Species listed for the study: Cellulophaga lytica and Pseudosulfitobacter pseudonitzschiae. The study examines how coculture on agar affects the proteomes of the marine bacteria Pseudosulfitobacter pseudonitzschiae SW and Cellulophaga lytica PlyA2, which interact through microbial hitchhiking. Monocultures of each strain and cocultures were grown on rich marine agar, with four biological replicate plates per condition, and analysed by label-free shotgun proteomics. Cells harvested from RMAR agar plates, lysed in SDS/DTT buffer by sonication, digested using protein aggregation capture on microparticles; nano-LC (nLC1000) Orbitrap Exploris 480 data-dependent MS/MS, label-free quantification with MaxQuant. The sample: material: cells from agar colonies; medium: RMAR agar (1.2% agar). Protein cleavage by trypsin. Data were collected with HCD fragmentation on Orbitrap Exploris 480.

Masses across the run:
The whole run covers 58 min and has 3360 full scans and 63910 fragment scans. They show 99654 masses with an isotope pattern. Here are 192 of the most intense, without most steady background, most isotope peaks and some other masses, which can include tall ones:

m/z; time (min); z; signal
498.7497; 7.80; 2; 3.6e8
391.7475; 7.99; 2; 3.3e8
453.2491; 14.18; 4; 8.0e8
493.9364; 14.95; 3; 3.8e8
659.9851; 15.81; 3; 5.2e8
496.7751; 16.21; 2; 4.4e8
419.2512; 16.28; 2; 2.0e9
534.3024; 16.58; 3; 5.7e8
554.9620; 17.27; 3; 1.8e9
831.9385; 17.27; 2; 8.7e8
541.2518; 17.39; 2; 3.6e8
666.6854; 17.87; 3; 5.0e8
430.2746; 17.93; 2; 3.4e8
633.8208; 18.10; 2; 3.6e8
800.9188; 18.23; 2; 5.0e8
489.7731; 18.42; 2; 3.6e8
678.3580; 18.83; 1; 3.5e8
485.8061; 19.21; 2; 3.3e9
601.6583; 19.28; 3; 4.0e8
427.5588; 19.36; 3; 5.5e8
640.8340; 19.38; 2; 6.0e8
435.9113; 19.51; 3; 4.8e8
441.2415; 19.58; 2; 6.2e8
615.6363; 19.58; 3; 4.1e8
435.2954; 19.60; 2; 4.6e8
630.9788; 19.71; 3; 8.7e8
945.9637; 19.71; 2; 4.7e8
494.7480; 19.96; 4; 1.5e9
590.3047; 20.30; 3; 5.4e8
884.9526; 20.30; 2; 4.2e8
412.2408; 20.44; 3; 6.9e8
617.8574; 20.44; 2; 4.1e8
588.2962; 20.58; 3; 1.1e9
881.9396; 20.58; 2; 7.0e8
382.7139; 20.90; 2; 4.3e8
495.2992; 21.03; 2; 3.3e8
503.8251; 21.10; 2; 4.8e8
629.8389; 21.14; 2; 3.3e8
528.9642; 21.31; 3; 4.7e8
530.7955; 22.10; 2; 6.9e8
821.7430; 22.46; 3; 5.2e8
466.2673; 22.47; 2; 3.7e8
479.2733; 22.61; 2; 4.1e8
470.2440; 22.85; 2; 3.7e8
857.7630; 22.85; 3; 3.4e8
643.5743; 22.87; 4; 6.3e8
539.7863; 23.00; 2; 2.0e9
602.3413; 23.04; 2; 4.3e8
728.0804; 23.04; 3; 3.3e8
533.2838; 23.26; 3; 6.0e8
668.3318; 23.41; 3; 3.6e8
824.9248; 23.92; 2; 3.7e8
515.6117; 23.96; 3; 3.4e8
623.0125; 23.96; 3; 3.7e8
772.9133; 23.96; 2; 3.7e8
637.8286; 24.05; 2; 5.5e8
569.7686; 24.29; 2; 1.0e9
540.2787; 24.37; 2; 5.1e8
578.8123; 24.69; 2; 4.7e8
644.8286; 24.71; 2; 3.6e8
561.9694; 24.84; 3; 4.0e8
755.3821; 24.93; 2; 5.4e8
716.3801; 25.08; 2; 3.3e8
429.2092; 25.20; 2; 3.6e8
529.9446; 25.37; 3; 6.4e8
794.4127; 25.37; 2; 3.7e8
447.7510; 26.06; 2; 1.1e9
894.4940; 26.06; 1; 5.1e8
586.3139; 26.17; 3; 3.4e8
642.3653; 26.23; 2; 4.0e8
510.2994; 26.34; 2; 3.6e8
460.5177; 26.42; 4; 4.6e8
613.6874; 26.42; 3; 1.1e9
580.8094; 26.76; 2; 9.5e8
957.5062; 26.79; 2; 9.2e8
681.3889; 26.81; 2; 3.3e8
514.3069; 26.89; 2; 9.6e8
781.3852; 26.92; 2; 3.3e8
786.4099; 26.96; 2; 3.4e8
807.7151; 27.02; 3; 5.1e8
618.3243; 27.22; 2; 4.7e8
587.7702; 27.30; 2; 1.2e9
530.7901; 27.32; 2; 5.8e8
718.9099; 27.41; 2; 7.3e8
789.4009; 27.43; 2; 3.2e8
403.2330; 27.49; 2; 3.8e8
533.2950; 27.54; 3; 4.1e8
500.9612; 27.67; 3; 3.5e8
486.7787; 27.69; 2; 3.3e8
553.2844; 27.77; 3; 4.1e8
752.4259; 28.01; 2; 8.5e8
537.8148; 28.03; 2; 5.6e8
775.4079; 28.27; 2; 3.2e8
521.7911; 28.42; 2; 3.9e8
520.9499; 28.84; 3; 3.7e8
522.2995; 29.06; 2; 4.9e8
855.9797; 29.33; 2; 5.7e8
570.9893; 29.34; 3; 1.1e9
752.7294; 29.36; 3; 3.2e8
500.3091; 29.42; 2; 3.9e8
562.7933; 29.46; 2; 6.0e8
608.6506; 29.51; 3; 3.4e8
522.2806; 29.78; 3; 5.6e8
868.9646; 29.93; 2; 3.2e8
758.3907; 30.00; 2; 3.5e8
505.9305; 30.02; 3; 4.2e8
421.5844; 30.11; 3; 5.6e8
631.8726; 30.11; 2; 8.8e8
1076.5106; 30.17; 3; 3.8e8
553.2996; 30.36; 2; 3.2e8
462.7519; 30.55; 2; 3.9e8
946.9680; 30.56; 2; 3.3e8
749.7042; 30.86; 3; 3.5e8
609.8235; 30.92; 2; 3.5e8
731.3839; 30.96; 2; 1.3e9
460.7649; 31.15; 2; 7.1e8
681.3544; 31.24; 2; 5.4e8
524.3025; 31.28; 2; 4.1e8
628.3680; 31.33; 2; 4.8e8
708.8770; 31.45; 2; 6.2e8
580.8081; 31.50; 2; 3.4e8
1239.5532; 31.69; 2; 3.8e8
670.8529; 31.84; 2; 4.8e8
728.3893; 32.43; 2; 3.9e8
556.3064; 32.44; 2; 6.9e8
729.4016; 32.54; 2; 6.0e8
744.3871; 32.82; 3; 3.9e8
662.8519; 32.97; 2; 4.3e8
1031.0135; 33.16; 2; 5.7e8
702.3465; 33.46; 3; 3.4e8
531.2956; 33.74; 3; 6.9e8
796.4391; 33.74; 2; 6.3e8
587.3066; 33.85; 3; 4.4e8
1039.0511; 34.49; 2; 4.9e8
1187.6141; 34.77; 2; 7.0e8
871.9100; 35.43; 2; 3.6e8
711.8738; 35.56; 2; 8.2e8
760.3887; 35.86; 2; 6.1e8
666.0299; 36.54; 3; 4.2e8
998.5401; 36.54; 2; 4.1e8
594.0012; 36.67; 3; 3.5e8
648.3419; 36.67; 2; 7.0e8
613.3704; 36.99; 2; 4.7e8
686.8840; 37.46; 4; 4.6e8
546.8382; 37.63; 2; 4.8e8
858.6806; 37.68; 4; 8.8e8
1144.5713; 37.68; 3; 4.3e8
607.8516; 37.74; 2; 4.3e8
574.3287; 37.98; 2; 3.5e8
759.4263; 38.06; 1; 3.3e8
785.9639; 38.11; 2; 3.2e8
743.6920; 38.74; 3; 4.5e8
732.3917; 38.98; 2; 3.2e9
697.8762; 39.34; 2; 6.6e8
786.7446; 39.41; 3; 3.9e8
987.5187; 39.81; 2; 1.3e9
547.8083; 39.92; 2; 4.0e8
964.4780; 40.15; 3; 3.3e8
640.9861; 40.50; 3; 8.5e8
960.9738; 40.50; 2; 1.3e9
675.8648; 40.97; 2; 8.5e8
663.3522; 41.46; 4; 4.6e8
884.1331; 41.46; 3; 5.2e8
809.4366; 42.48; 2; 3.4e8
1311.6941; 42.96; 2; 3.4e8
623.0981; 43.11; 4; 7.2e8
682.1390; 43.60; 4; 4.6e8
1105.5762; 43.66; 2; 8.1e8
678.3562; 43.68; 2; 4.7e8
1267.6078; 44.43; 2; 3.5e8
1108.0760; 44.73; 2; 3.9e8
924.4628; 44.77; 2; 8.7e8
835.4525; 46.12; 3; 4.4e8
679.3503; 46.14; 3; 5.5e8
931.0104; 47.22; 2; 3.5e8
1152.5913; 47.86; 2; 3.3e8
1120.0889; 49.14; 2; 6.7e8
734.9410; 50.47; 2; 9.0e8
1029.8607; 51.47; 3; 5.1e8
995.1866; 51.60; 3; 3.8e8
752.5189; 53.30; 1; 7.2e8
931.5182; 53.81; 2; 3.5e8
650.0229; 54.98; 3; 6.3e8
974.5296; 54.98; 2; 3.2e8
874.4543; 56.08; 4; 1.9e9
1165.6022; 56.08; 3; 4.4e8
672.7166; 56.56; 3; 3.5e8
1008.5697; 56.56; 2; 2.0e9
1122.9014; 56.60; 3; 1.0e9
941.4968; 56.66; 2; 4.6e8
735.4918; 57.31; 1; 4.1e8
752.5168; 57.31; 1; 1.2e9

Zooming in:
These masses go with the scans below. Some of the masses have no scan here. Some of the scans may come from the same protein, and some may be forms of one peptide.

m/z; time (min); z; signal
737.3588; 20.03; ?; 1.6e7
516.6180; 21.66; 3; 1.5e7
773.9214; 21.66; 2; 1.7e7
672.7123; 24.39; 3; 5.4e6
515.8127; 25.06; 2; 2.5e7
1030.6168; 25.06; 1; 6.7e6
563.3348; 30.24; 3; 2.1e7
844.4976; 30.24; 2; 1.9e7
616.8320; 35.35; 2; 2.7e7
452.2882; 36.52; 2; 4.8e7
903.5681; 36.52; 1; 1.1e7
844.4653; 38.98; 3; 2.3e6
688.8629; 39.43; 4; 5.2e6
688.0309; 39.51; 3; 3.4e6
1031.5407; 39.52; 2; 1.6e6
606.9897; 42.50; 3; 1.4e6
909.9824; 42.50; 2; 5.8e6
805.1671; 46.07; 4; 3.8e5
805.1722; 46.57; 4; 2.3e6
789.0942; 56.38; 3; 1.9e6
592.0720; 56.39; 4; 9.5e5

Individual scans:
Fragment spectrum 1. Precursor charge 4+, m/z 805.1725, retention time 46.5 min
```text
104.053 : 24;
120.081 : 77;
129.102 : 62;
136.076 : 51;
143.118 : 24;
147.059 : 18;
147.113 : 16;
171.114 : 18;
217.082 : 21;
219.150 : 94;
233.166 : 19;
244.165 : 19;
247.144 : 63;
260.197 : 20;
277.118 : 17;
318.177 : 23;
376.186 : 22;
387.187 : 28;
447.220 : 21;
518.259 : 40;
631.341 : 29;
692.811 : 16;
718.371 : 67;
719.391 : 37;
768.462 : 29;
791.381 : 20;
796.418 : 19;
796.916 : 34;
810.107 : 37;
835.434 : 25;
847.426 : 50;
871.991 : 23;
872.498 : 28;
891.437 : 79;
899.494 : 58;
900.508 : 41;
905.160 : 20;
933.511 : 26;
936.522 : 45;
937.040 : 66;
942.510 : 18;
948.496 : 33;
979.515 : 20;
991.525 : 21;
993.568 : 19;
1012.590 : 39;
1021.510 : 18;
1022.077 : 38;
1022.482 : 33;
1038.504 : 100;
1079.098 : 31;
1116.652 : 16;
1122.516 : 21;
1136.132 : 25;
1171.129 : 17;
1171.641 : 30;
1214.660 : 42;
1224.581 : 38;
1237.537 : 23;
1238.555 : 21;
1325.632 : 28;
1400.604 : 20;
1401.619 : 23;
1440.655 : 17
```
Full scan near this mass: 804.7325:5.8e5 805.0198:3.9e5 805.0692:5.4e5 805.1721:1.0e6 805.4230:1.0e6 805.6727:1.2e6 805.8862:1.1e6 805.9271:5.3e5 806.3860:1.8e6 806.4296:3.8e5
Peak labels: imm F at 120.081; y_1-H2O at 129.102; y_1 at 147.113; a_2 at 219.150; b_2 at 247.144; y_2 at 260.197; b_3 at 376.186; GLES internal at 387.187; y_6 at 631.341; y_7 at 718.371; b_22(3+) at 796.418; y_16(2+) at 872.498; y_26(3+) at 905.160; y_9-NH3 at 942.510; y_18(2+) at 993.568; y_19(2+) at 1022.077; y_20(2+) at 1079.098; y_21(2+) at 1136.132; y_22(2+) at 1171.641
Putative peptide: VFEENGISANNGLESLLN(deam)KLDKISNGAEIK
Match confidence: 0.70
Next best: something else, 0.30
From: Isocitrate dehydrogenase [NADP] (Celly_0015, F0RFA8), if the peptide is right

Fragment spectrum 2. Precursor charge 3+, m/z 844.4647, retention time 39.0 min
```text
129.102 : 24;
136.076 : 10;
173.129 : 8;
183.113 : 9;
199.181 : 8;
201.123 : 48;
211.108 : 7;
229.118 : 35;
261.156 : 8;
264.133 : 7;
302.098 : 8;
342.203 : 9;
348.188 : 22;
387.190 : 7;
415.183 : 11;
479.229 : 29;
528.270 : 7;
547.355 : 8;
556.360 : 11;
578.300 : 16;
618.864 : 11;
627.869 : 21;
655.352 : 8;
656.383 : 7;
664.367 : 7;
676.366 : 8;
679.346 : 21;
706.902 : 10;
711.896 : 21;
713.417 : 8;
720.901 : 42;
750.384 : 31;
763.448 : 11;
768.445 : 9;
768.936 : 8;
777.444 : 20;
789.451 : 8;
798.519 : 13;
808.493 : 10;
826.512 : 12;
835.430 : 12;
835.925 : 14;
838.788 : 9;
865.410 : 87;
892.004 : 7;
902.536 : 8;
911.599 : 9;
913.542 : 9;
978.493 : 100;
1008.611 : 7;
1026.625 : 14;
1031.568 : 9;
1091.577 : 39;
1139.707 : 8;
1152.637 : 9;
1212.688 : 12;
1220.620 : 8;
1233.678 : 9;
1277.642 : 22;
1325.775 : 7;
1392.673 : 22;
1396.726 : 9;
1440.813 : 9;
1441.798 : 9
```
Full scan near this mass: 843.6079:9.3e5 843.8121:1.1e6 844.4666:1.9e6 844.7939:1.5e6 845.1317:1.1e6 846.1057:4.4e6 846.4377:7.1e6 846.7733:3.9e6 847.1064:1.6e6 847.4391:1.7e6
Peak labels: y_1-H2O at 129.102; a_2 at 201.123; b_2-H2O at 211.108; b_2 at 229.118; y_2 at 261.156; DGE internal at 302.098; b_3 at 342.203; y_3 at 348.188; DATV internal at 387.190; LDGE internal at 415.183; y_4 at 479.229; y_5 at 578.300; b_11-H2O(2+) at 618.864; b_11(2+) at 627.869; b_12(2+) at 656.383; y_6 at 679.346; b_13-H2O(2+) at 711.896; b_6 at 713.417; b_13(2+) at 720.901; y_7 at 750.384; b_14-H2O(2+) at 768.445; b_14-NH3(2+) at 768.936; b_14(2+) at 777.444; b_7-H2O at 808.493; b_7 at 826.512; precursor-NH3(3+) at 838.788; y_8 at 865.410; b_8 at 913.542; y_9 at 978.493; b_9-H2O at 1008.611; b_9 at 1026.625; y_10 at 1091.577; b_10 at 1139.707; y_11 at 1220.620; y_12 at 1277.642; y_13 at 1392.673
Putative peptide: EVLKDKISLLDGEIIDATVMSNK
Match confidence: 0.99
From: Isocitrate dehydrogenase [NADP] (Celly_0015, F0RFA8)

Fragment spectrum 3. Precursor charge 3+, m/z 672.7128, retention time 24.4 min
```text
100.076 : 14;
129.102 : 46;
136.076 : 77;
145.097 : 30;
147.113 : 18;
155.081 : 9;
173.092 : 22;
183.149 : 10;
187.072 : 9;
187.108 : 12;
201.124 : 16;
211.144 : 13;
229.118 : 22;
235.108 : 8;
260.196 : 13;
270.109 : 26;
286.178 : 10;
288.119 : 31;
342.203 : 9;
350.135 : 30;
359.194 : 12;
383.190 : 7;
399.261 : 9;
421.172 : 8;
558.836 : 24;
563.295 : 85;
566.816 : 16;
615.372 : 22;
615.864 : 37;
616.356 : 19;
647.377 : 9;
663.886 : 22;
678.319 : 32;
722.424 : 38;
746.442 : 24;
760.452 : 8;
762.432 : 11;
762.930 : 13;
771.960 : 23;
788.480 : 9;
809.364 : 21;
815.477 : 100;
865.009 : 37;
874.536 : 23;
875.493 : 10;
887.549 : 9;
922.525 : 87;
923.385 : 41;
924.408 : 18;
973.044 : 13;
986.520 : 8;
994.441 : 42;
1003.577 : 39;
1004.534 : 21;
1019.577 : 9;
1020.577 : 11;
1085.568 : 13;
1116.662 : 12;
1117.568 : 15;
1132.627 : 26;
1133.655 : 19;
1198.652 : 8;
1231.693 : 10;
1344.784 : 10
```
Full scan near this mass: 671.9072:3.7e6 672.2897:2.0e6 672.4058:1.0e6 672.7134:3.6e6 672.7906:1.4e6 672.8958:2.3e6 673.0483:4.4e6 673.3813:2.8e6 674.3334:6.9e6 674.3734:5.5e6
Peak labels: y_1-H2O at 129.102; a_2 at 145.097; y_1 at 147.113; b_2-H2O at 155.081; b_2 at 173.092; VS internal at 187.108; EV-CO internal at 201.124; EV internal at 229.118; y_2 at 260.196; b_3-H2O at 270.109; VSV internal at 286.178; b_3 at 288.119; EVL internal at 342.203; SVVL internal at 399.261; y_10(2+) at 566.816; y_11(2+) at 616.356; y_12-H2O(2+) at 663.886; y_13(2+) at 722.424; y_7 at 760.452; y_14(2+) at 771.960; y_15(2+) at 815.477; y_16(2+) at 865.009; y_8 at 875.493; y_17(2+) at 922.525; y_18(2+) at 973.044; y_9-H2O at 986.520; y_9 at 1004.534; y_10 at 1132.627; y_11 at 1231.693; y_12 at 1344.784
Putative peptide: ATDVSVVLVKEDGSKEVLK
Match confidence: 0.99
From: Isocitrate dehydrogenase [NADP] (Celly_0015, F0RFA8)

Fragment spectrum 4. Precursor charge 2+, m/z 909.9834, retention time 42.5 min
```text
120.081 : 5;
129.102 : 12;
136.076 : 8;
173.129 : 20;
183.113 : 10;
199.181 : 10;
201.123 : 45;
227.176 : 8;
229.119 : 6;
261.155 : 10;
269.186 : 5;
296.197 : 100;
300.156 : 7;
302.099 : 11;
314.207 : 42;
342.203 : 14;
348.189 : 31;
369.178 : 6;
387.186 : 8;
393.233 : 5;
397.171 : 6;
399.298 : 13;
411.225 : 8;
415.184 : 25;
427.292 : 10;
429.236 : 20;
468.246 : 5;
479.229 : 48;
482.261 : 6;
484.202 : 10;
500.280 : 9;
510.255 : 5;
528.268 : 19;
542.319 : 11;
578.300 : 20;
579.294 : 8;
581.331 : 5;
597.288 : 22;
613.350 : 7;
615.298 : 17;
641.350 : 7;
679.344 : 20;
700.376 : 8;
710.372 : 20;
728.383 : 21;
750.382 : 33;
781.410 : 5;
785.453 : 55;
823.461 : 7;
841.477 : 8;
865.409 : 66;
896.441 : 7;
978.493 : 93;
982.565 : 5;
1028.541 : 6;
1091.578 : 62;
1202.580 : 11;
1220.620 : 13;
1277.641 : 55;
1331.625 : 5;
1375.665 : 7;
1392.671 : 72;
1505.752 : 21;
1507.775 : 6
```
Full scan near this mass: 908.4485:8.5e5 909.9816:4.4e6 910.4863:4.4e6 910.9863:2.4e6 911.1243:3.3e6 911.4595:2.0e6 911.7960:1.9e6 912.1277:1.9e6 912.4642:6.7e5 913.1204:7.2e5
Compared with scan 2, this peptide measures about 712.42 Da lighter. Recurring here: that scan's y_6, y_7, y_8, y_9, y_10, y_11, y_12 and y_13. Moved by the same mass: that scan's b_8 to 201.123 (b_2 here), b_9 to 314.207 (b_3 here), b_10 to 427.292 (b_4 here).
Peak labels: y_1-H2O at 129.102; a_2 at 173.129; b_2-H2O at 183.113; LL-CO internal at 199.181; b_2 at 201.123; LL internal at 227.176; LD internal at 229.119; y_2 at 261.155; b_3-H2O at 296.197; GEI internal at 300.156; DGE internal at 302.099; b_3 at 314.207; LLD internal at 342.203; y_3 at 348.189; DATV internal at 387.186; a_4 at 399.298; LDGE internal at 415.184; b_4 at 427.292; SLLD internal at 429.236; y_4 at 479.229; b_5 at 542.319; y_5 at 578.300; b_6-H2O at 581.331; y_6 at 679.344; b_7-H2O at 710.372; b_7 at 728.383; y_7 at 750.382; b_8-H2O at 823.461; y_8 at 865.409; y_9 at 978.493; y_10 at 1091.578; y_11 at 1220.620; y_12 at 1277.641; y_13 at 1392.671; y_14 at 1505.752
Putative peptide: ISLLDGEIIDATVMSNK
Match confidence: 0.99
From: Isocitrate dehydrogenase [NADP] (Celly_0015, F0RFA8)

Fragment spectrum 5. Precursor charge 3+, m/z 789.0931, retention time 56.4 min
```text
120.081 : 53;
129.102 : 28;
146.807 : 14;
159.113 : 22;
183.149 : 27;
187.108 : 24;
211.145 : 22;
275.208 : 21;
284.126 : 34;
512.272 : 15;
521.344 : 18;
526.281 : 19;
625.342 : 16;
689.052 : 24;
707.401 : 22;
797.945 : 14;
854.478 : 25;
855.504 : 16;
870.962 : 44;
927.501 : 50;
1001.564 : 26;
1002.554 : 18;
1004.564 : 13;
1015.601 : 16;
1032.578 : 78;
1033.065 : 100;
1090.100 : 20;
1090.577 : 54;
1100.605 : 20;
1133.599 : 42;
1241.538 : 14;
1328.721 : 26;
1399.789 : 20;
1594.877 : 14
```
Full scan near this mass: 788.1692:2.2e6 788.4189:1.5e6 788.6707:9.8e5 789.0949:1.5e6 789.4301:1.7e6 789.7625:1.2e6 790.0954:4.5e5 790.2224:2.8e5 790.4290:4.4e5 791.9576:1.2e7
Peak labels: imm F at 120.081; y_1-H2O at 129.102; a_2 at 159.113; PI-CO internal at 183.149; b_2 at 187.108; PI internal at 211.145; y_2 at 275.208; b_3-H2O at 284.126; b_5 at 512.272; y_4 at 521.344; y_6 at 707.401; y_7 at 854.478; y_15(2+) at 870.962; y_16(2+) at 927.501; y_8 at 1001.564; y_18(2+) at 1032.578; y_19(2+) at 1090.100; y_9 at 1100.605; y_20(2+) at 1133.599; y_11 at 1328.721; y_12 at 1399.789
Putative peptide: VSDPIIFGHAVEVFFADVFKK
Match confidence: 0.99
From: Isocitrate dehydrogenase [NADP] (Celly_0015, F0RFA8)

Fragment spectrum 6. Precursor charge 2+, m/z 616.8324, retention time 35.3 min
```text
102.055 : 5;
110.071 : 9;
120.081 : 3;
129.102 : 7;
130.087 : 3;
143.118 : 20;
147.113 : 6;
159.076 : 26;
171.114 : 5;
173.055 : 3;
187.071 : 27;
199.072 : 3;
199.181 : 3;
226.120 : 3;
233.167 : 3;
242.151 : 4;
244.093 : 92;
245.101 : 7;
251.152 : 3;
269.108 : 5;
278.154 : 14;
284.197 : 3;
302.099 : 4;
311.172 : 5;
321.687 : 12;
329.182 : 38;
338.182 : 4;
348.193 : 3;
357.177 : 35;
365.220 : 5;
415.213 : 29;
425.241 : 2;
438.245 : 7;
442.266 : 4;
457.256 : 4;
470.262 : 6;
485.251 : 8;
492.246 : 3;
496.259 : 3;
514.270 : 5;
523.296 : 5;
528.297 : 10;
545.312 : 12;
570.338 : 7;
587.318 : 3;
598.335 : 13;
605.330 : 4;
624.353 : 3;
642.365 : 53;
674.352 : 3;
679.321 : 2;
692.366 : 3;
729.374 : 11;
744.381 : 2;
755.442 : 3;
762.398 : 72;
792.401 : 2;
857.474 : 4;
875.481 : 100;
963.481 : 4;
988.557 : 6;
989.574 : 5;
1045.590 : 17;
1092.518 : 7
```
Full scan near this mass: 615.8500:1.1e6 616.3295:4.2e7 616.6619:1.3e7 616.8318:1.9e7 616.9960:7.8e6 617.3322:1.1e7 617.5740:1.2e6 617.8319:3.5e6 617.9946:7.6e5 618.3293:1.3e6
Peak labels: imm H at 110.071; imm F at 120.081; y_1-H2O at 129.102; y_1-NH3 at 130.087; GI-CO internal at 143.118; y_1 at 147.113; a_2 at 159.076; GI internal at 171.114; b_2 at 187.071; AGI internal at 242.151; b_3 at 244.093; LH internal at 251.152; HM internal at 269.108; y_2 at 278.154; GIL internal at 284.197; a_4 at 329.182; SLH internal at 338.182; LFS internal at 348.193; b_4 at 357.177; y_3 at 415.213; y_7(2+) at 438.245; a_5 at 442.266; b_5 at 470.262; FSLH internal at 485.251; y_9(2+) at 523.296; y_4 at 528.297; y_6-H2O at 744.381; y_6 at 762.398; y_7-H2O at 857.474; y_7 at 875.481; y_8 at 988.557; y_9 at 1045.590
Putative peptide: DAGILFSLHMK selected as M+1
Match confidence: 0.99
From: Isocitrate dehydrogenase [NADP] (Celly_0015, F0RFA8)

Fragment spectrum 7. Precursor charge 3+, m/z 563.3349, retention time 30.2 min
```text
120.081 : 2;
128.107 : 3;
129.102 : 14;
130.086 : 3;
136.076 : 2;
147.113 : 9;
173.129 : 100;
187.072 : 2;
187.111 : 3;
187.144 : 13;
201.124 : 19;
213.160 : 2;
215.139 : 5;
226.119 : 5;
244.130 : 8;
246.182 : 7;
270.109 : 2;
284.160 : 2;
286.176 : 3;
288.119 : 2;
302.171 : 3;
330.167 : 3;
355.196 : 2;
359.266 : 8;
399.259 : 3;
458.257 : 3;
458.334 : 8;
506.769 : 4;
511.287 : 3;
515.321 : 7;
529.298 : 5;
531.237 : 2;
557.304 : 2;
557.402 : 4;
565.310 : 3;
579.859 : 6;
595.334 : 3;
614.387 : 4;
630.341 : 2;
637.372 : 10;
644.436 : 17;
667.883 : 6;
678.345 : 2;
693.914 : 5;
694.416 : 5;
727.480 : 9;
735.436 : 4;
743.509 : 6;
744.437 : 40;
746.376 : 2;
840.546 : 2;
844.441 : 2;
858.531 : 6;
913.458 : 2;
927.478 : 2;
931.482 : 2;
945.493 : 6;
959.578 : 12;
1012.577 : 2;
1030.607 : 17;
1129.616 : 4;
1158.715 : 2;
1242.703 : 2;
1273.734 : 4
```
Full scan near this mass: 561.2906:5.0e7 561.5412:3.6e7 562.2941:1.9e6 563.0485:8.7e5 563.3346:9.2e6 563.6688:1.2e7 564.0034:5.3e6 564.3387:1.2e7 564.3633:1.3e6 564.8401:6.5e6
Peak labels: y_1-H2O at 129.102; y_1-NH3 at 130.086; y_1 at 147.113; a_2 at 173.129; IT-CO internal at 187.144; b_2 at 201.124; VL internal at 213.160; IT internal at 215.139; DK internal at 244.130; y_2 at 246.182; ATD-H2O internal at 270.109; b_3-H2O at 284.160; VSV internal at 286.176; ATD internal at 288.119; b_3 at 302.171; TLD internal at 330.167; y_3 at 359.266; SVVL internal at 399.259; y_4 at 458.334; y_5 at 557.402; y_11(2+) at 579.859; y_12(2+) at 637.372; y_6 at 644.436; y_13(2+) at 693.914; y_13(2+) 13C at 694.416; y_14-H2O(2+) at 735.436; y_7 at 743.509; y_14(2+) at 744.437; y_8 at 858.531; b_9-H2O at 927.478; b_9 at 945.493; y_9 at 959.578; y_10 at 1030.607; y_11 at 1158.715; y_12 at 1273.734
Putative peptide: SITLDKATDVSVVLVK
Match confidence: 0.99
From: Isocitrate dehydrogenase [NADP] (Celly_0015, F0RFA8)

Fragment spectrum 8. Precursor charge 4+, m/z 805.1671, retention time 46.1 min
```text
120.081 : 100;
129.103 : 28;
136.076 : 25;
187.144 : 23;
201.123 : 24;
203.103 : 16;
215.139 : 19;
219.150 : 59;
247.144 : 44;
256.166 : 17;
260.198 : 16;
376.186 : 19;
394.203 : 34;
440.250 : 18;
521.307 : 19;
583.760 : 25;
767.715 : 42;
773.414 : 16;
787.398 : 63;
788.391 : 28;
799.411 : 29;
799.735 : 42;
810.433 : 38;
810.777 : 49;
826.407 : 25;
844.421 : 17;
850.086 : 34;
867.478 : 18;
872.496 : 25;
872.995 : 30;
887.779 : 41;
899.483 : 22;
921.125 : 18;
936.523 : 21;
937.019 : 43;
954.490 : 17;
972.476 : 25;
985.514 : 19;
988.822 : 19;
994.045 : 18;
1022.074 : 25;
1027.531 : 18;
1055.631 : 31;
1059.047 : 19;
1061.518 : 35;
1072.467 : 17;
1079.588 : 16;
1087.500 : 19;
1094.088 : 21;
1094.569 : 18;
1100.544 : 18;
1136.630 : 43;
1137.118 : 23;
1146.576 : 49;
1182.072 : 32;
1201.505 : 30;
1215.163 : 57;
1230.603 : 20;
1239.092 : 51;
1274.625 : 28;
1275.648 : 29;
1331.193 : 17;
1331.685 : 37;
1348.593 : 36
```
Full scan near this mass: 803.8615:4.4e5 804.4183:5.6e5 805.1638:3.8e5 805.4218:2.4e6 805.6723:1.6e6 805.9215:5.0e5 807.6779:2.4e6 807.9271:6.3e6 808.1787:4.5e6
Peak labels: imm F at 120.081; y_1-H2O at 129.103; a_2 at 219.150; b_2 at 247.144; y_2 at 260.198; b_3 at 376.186; y_23(3+) at 810.433; y_16(2+) at 872.496; y_16(2+) 13C at 872.995; y_17(2+) at 937.019; y_19(2+) at 1022.074; y_23(2+) at 1215.163
Putative peptide: VFEENGISANNGLESLLNKLDKISN(deam)GAEIK
Match confidence: 0.35
Next best: VFEENGISANNGLESLLN(deam)KLDKISNGAEIK, 0.10; something else, 0.55
The site of the modification is ambiguous.
From: Isocitrate dehydrogenase [NADP] (Celly_0015, F0RFA8), if the peptide is right

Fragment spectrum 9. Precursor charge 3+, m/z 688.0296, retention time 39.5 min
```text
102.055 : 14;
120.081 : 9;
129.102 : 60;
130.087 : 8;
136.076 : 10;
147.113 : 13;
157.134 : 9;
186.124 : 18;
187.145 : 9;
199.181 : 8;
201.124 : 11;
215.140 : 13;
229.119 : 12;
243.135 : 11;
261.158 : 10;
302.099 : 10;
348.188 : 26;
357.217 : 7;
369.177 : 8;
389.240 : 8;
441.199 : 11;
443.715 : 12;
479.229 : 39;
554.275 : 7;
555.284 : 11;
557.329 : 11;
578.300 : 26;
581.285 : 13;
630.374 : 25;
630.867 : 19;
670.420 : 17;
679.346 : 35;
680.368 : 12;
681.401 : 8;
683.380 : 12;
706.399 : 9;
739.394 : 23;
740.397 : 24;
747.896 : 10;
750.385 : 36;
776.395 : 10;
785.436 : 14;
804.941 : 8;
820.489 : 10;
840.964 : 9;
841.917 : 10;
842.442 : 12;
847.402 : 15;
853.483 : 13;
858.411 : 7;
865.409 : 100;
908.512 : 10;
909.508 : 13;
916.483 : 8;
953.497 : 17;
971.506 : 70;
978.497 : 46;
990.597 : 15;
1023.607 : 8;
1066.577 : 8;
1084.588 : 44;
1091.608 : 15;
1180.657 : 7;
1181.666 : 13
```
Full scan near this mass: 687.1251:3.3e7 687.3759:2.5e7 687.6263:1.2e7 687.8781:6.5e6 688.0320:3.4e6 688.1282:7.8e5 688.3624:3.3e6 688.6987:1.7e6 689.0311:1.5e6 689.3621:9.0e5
Relative to scan 4, the neutral mass is about 243.11 Da heavier. Recurring here: scan 4's y_2, y_3, y_4, y_5, y_6, y_7, y_8 and y_9. Shifted by that mass: scan 4's b_3 to 557.329 (b_5 here), b_4 to 670.420 (b_6 here), b_5 to 785.436 (b_7 here), b_7 to 971.506 (b_9 here).
Peak labels: imm E at 102.055; y_1-H2O at 129.102; y_1-NH3 at 130.087; y_1 at 147.113; IS internal at 201.124; EI-CO internal at 215.140; LD internal at 229.119; EI internal at 243.135; y_2 at 261.158; DGE internal at 302.099; y_3 at 348.188; b_3 at 357.217; y_4 at 479.229; b_5 at 557.329; y_5 at 578.300; b_6 at 670.420; y_6 at 679.346; y_7 at 750.385; b_7 at 785.436; y_8-H2O at 847.402; y_8 at 865.409; b_9-H2O at 953.497; b_9 at 971.506; y_9 at 978.497; b_10-H2O at 1066.577; b_10 at 1084.588; b_11-NH3 at 1180.657
Putative peptide: DKISLLDGEIIDATVMSNK
Match confidence: 0.99
From: Isocitrate dehydrogenase [NADP] (Celly_0015, F0RFA8)

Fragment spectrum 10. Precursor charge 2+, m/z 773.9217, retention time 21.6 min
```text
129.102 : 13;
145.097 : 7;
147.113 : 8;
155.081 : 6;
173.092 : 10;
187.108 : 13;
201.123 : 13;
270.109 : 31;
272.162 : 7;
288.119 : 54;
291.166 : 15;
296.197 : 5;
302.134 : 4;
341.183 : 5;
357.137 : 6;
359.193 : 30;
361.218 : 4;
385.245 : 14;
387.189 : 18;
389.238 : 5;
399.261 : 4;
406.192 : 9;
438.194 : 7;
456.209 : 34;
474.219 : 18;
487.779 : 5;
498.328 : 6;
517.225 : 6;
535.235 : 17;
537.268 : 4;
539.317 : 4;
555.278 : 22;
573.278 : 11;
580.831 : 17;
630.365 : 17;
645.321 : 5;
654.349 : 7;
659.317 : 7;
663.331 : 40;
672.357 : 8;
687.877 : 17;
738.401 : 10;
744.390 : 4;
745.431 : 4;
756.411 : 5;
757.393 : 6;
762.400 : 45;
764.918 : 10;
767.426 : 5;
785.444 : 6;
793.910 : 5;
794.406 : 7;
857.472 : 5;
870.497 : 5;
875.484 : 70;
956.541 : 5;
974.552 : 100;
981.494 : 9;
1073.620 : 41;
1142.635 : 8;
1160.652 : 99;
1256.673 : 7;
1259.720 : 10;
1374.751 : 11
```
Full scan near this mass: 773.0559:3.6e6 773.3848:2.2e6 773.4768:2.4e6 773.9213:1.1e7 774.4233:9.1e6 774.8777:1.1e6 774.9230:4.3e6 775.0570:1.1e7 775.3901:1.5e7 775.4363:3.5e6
Relative to scan 3, the neutral mass is about 469.29 Da lighter. Recurring here: scan 3's b_2, b_3 and y_1. Moved by the same mass: that scan's y_7 to 291.166 (y_3 here), y_9 to 535.235 (y_5 here), y_10 to 663.331 (y_6 here), y_11 to 762.400 (y_7 here), y_12 to 875.484 (y_8 here).
Peak labels: y_1-H2O at 129.102; a_2 at 145.097; y_1 at 147.113; b_2-H2O at 155.081; b_2 at 173.092; VS internal at 187.108; b_3-H2O at 270.109; b_3 at 288.119; y_3 at 291.166; DVS internal at 302.134; a_4 at 359.193; VSVV internal at 385.245; b_4 at 387.189; SVVL internal at 399.261; y_4 at 406.192; b_5-H2O at 456.209; b_5 at 474.219; y_9(2+) at 487.779; y_5-H2O at 517.225; y_5 at 535.235; b_6-H2O at 555.278; y_11(2+) at 580.831; y_12(2+) at 630.365; y_6-H2O at 645.321; b_7-H2O at 654.349; y_6 at 663.331; b_7 at 672.357; y_13(2+) at 687.877; y_14(2+) at 738.401; y_7-H2O at 744.390; y_7 at 762.400; precursor-H2O(2+) at 764.918; b_8-H2O at 767.426; b_8 at 785.444; y_8-H2O at 857.472; y_8 at 875.484; y_9-H2O at 956.541; y_9 at 974.552; y_10 at 1073.620; y_11-H2O at 1142.635; y_11 at 1160.652; b_12 at 1256.673; y_12 at 1259.720; y_13 at 1374.751
Putative peptide: ATDVSVVLVKEDGSK
Match confidence: 0.99
From: Isocitrate dehydrogenase [NADP] (Celly_0015, F0RFA8)

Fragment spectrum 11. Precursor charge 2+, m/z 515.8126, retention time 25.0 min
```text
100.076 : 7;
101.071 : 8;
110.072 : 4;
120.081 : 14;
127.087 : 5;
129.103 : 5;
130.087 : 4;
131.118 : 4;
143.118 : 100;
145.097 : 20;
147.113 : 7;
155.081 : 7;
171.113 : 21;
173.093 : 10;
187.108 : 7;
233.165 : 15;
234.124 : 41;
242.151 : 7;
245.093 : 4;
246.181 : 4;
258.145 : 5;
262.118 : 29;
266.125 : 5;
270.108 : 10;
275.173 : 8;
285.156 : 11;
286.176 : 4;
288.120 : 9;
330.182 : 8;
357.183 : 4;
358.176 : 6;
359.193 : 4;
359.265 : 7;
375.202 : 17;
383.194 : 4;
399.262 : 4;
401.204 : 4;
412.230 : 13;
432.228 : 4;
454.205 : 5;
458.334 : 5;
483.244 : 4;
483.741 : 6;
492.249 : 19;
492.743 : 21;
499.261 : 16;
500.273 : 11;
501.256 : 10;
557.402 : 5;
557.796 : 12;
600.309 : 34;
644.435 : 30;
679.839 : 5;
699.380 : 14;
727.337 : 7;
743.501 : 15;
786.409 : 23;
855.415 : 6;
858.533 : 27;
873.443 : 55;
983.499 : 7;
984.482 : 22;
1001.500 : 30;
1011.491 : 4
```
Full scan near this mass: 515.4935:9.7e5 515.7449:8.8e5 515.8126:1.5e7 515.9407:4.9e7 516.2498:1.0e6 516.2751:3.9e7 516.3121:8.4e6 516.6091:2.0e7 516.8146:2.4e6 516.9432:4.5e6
Against scan 10, the neutral mass is about 516.22 Da lighter. Recurring here: that scan's b_2, b_3 and y_1. Moved by the same mass: scan 10's y_7 to 246.181 (y_2 here), y_8 to 359.265 (y_3 here), y_9 to 458.334 (y_4 here), y_10 to 557.402 (y_5 here), y_11 to 644.435 (y_6 here).
Peak labels: y_1-H2O at 129.103; y_1-NH3 at 130.087; a_2 at 145.097; y_1 at 147.113; b_2-H2O at 155.081; b_2 at 173.093; y_2 at 246.181; b_3-H2O at 270.108; b_3 at 288.120; y_3 at 359.265; y_4 at 458.334; y_5 at 557.402; y_6 at 644.435; y_7 at 743.501; y_8 at 858.533
Putative peptide: ATDVSVVLVK
Match confidence: 0.99
From: Isocitrate dehydrogenase [NADP] (Celly_0015, F0RFA8)
Apparently also in the isolation window: GLNFIQSSVTSHQK (3+, m/z 515.94): b_2 at 171.113; y_2 at 275.173; b_3 at 285.156; y_3 at 412.230; y_4 at 499.261; y_5 at 600.309; y_6 at 699.380; y_7 at 786.409; y_8 at 873.443; y_9 at 1001.500

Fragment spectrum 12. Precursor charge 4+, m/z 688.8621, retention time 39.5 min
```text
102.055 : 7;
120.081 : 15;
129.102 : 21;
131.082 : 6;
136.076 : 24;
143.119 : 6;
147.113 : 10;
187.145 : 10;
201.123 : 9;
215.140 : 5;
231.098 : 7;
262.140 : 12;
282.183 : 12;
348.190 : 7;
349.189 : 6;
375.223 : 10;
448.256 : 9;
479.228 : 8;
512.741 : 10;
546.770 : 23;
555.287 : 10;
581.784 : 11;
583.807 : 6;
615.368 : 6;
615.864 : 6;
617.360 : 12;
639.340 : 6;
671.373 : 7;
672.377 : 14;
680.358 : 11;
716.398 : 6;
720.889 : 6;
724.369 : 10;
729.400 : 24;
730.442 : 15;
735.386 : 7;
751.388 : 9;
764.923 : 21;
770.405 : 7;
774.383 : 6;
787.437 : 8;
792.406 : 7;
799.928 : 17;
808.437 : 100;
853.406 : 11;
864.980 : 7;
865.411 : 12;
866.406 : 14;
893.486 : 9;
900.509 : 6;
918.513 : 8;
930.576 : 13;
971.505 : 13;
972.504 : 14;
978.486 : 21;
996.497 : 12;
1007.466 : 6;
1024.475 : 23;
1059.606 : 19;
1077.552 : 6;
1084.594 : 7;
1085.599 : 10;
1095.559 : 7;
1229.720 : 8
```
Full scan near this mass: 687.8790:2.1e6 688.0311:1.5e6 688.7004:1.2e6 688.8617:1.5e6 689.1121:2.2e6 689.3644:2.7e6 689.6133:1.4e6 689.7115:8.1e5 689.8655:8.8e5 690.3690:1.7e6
Peak labels: imm E at 102.055; imm F at 120.081; y_1-H2O at 129.102; imm Y at 136.076; y_1 at 147.113; IS internal at 201.123; y_2 at 262.140; b_3 at 349.189; y_3 at 375.223; b_4 at 448.256; b_9(2+) at 512.741; y_11(2+) at 615.368; y_11(2+) 13C at 615.864; y_5 at 617.360; y_12(2+) at 672.377; y_13-NH3(2+) at 720.889; b_6 at 724.369; y_13(2+) at 729.400; y_6 at 730.442; y_14(2+) at 764.923; y_15-NH3(2+) at 799.928; y_15(2+) at 808.437; b_7 at 853.406; y_16(2+) at 864.980; y_17(2+) at 893.486; y_8 at 930.576; b_9-NH3 at 1007.466; b_9 at 1024.475; y_9 at 1059.606; y_11 at 1229.720
Putative peptide: YGKVFEENGISANNGLESLLNKLDK
Match confidence: 0.99
From: Isocitrate dehydrogenase [NADP] (Celly_0015, F0RFA8)
Apparently also in the isolation window: DKISLLDGEIIDATVMSNK (3+, m/z 688.03): y_3 at 348.190; y_4 at 479.228; y_8 at 865.411; b_9 at 971.505; b_10 at 1084.594

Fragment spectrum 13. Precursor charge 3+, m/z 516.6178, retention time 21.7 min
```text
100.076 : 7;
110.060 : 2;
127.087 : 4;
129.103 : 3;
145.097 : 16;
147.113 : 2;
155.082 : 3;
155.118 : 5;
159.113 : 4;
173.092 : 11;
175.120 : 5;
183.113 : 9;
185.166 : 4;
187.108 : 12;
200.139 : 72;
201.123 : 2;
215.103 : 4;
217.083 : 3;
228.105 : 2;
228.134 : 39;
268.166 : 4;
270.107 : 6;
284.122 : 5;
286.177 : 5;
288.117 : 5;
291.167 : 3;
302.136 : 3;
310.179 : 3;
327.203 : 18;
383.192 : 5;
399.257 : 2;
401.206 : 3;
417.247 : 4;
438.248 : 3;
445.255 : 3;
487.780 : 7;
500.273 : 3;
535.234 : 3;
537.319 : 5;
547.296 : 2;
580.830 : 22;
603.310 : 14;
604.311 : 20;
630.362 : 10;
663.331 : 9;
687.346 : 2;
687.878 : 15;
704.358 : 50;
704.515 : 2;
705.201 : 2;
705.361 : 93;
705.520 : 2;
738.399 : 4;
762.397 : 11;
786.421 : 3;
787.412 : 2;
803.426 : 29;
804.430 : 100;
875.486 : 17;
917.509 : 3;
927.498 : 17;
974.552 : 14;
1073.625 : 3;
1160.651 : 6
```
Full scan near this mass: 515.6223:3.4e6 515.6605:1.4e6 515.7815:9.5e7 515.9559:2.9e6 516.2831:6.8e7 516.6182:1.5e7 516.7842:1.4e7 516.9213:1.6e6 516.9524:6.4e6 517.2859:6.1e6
Peak labels: y_1-H2O at 129.103; a_2 at 145.097; y_1 at 147.113; b_2-H2O at 155.082; b_2 at 173.092; VSV-H2O internal at 268.166; b_3-H2O at 270.107; DVS-H2O internal at 284.122; VSV internal at 286.177; b_3 at 288.117; y_3 at 291.167; DVS internal at 302.136; DVSV internal at 401.206; y_8(2+) at 438.248; y_9(2+) at 487.780; y_5 at 535.234; y_10(2+) at 537.319; y_11(2+) at 580.830; y_12(2+) at 630.362; y_6 at 663.331; y_13(2+) at 687.878; y_14(2+) at 738.399; y_7 at 762.397; y_8 at 875.486; y_9 at 974.552; y_10 at 1073.625; y_11 at 1160.651
Putative peptide: ATDVSVVLVKEDGSK selected as M+1
Match confidence: 0.99
From: Isocitrate dehydrogenase [NADP] (Celly_0015, F0RFA8)

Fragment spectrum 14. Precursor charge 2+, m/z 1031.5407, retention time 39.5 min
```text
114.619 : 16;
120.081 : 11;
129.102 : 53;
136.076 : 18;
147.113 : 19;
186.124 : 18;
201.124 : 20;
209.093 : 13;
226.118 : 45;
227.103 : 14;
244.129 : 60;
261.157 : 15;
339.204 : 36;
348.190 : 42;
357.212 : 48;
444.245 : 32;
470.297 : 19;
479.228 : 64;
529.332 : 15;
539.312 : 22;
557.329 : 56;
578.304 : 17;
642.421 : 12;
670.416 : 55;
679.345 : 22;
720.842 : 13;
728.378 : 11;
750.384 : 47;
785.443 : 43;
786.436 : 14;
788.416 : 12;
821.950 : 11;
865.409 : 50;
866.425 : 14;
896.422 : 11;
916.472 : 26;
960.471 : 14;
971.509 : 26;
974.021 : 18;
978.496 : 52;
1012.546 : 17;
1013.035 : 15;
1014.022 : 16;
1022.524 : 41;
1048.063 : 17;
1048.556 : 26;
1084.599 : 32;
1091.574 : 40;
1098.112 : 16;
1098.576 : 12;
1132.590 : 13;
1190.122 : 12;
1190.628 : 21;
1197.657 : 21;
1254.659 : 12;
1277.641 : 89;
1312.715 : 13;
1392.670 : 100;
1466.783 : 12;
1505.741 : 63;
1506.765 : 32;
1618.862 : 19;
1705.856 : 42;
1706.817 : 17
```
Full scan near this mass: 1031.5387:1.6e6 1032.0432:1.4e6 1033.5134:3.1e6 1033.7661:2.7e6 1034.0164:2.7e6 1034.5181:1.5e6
The same neutral mass as scan 9, in a different charge state and at about the same time. Recurring here: that scan's y_2, y_3, y_4, y_5, y_6, y_7, y_8 and y_9.
Peak labels: y_1-H2O at 129.102; y_1 at 147.113; IS internal at 201.124; b_2-H2O at 226.118; b_2-NH3 at 227.103; b_2 at 244.129; y_2 at 261.157; b_3-H2O at 339.204; y_3 at 348.190; b_3 at 357.212; b_4 at 444.245; y_4 at 479.228; a_5 at 529.332; b_5-H2O at 539.312; b_5 at 557.329; y_5 at 578.304; a_6 at 642.421; b_6 at 670.416; y_6 at 679.345; y_7 at 750.384; b_7 at 785.443; y_8 at 865.409; y_9-H2O at 960.471; b_9 at 971.509; y_18(2+) at 974.021; y_9 at 978.496; precursor-H2O(2+) at 1022.524; b_10 at 1084.599; y_10 at 1091.574; b_11 at 1197.657; y_12 at 1277.641; b_12 at 1312.715; y_13 at 1392.670; b_14-H2O at 1466.783; y_14 at 1505.741; y_15 at 1618.862; y_16 at 1705.856
Putative peptide: DKISLLDGEIIDATVMSNK
Match confidence: 0.99
From: Isocitrate dehydrogenase [NADP] (Celly_0015, F0RFA8)

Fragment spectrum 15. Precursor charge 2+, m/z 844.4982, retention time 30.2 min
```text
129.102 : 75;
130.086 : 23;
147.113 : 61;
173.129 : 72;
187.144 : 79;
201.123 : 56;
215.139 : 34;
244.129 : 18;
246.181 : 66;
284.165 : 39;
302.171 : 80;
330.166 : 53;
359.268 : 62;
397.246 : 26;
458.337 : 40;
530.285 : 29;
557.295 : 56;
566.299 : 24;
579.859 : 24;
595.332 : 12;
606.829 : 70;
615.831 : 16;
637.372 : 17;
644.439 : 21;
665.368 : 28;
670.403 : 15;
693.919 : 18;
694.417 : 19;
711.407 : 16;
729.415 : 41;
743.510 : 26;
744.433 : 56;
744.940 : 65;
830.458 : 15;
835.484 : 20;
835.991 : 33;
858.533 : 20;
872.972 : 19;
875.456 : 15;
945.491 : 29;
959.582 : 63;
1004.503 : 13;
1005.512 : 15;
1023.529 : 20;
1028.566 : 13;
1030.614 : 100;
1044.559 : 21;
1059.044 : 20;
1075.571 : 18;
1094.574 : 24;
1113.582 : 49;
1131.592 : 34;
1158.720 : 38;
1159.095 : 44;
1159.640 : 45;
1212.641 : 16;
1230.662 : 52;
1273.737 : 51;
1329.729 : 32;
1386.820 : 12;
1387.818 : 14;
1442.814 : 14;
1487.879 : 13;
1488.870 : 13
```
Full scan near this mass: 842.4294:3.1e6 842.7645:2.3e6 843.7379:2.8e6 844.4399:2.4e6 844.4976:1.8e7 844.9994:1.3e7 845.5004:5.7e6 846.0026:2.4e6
The same neutral mass as scan 7, at another charge and at about the same time. Shared peaks include that scan's y_9, y_10, y_11, y_11(2+), y_12, y_12(2+), y_13(2+) and y_14(2+).
Peak labels: y_1-H2O at 129.102; y_1-NH3 at 130.086; y_1 at 147.113; a_2 at 173.129; IT-CO internal at 187.144; b_2 at 201.123; IT internal at 215.139; DK internal at 244.129; y_2 at 246.181; b_3-H2O at 284.165; b_3 at 302.171; TLD internal at 330.166; y_3 at 359.268; b_4-H2O at 397.246; y_4 at 458.337; b_5 at 530.285; b_11-H2O(2+) at 557.295; b_11(2+) at 566.299; y_11(2+) at 579.859; b_12-H2O(2+) at 606.829; b_12(2+) at 615.831; y_12(2+) at 637.372; y_6 at 644.439; b_13(2+) at 665.368; y_13(2+) at 693.919; y_13(2+) 13C at 694.417; b_7-H2O at 711.407; b_7 at 729.415; y_7 at 743.510; y_14(2+) at 744.433; y_14(2+) 13C at 744.940; b_8 at 830.458; precursor-H2O(2+) at 835.484; precursor-NH3(2+) at 835.991; y_8 at 858.533; b_9 at 945.491; y_9 at 959.582; y_10 at 1030.614; b_10 at 1044.559; b_11-H2O at 1113.582; b_11 at 1131.592; y_11 at 1158.720; b_12-H2O at 1212.641; b_12 at 1230.662; y_12 at 1273.737; b_13 at 1329.729; y_13 at 1386.820; y_13 13C at 1387.818; b_14 at 1442.814; y_14 at 1487.879; y_14 13C at 1488.870
Putative peptide: SITLDKATDVSVVLVK
Match confidence: 0.99
From: Isocitrate dehydrogenase [NADP] (Celly_0015, F0RFA8)

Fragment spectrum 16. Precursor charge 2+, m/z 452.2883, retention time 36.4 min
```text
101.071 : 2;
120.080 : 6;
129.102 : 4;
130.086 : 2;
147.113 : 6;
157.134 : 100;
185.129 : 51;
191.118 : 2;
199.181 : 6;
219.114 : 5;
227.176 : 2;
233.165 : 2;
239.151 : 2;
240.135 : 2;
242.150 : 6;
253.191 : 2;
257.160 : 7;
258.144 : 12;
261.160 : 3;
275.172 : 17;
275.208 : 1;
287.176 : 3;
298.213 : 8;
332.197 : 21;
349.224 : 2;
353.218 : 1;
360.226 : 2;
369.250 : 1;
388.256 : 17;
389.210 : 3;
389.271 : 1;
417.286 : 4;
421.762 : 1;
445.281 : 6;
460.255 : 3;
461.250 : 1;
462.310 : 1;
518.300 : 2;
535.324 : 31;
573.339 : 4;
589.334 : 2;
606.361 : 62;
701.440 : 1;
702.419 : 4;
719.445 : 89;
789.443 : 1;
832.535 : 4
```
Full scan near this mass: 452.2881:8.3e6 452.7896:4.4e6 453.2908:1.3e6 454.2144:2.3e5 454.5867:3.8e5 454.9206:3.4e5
Peak labels: imm Q at 101.071; imm F at 120.080; y_1-H2O at 129.102; y_1-NH3 at 130.086; y_1 at 147.113; a_2 at 157.134; b_2 at 185.129; AF-CO internal at 191.118; LL-CO internal at 199.181; AF internal at 219.114; LL internal at 227.176; FL-CO internal at 233.165; LQ internal at 242.150; y_2-H2O at 257.160; y_2-NH3 at 258.144; FL internal at 261.160; y_2 at 275.172; b_3 at 298.213; LAF internal at 332.197; y_6(2+) at 360.226; b_4 at 369.250; y_3 at 388.256; LLAF internal at 445.281; AFLQ internal at 460.255; y_4-NH3 at 518.300; y_4 at 535.324; y_5-NH3 at 589.334; y_5 at 606.361; y_6-NH3 at 702.419; y_6 at 719.445; y_7 at 832.535
Putative peptide: ALLAFLQK
Match confidence: 0.99
From: Isocitrate dehydrogenase [NADP] (Celly_0015, F0RFA8)

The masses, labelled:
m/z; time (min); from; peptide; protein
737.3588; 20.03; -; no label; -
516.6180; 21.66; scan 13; ATDVSVVLVKEDGSK selected as M+1; Isocitrate dehydrogenase [NADP] (F0RFA8)
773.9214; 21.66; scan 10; ATDVSVVLVKEDGSK; Isocitrate dehydrogenase [NADP] (F0RFA8)
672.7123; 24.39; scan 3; ATDVSVVLVKEDGSKEVLK; Isocitrate dehydrogenase [NADP] (F0RFA8)
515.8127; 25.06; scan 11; ATDVSVVLVK; Isocitrate dehydrogenase [NADP] (F0RFA8)
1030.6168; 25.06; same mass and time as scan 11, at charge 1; ATDVSVVLVK; Isocitrate dehydrogenase [NADP] (F0RFA8)
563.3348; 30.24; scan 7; SITLDKATDVSVVLVK; Isocitrate dehydrogenase [NADP] (F0RFA8)
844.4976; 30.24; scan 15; SITLDKATDVSVVLVK; Isocitrate dehydrogenase [NADP] (F0RFA8)
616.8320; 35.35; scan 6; DAGILFSLHMK selected as M+1; Isocitrate dehydrogenase [NADP] (F0RFA8)
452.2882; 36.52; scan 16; ALLAFLQK; Isocitrate dehydrogenase [NADP] (F0RFA8)
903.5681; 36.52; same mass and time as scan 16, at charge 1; ALLAFLQK; Isocitrate dehydrogenase [NADP] (F0RFA8)
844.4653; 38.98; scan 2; EVLKDKISLLDGEIIDATVMSNK; Isocitrate dehydrogenase [NADP] (F0RFA8)
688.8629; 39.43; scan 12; YGKVFEENGISANNGLESLLNKLDK; Isocitrate dehydrogenase [NADP] (F0RFA8)
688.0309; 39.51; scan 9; DKISLLDGEIIDATVMSNK; Isocitrate dehydrogenase [NADP] (F0RFA8)
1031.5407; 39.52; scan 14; DKISLLDGEIIDATVMSNK; Isocitrate dehydrogenase [NADP] (F0RFA8)
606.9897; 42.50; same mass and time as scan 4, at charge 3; ISLLDGEIIDATVMSNK; Isocitrate dehydrogenase [NADP] (F0RFA8)
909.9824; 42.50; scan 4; ISLLDGEIIDATVMSNK; Isocitrate dehydrogenase [NADP] (F0RFA8)
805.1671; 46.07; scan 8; VFEENGISANNGLESLLNKLDKISN(deam)GAEIK (only a guess); Isocitrate dehydrogenase [NADP] (F0RFA8), if the peptide is right
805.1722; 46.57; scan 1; VFEENGISANNGLESLLN(deam)KLDKISNGAEIK (uncertain); Isocitrate dehydrogenase [NADP] (F0RFA8), if the peptide is right
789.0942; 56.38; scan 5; VSDPIIFGHAVEVFFADVFKK; Isocitrate dehydrogenase [NADP] (F0RFA8)
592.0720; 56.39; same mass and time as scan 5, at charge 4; VSDPIIFGHAVEVFFADVFKK; Isocitrate dehydrogenase [NADP] (F0RFA8)

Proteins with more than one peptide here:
- Scans 2, 3, 4, 5, 6, 7, 9, 10, 11, 12, 13, 14, 15 and 16: 11 peptides of Isocitrate dehydrogenase [NADP] (Celly_0015, F0RFA8). These scans cover residues 185-236, 243-253 and 259-304 of its 736 residues. Scans 1 and 8 may belong here too.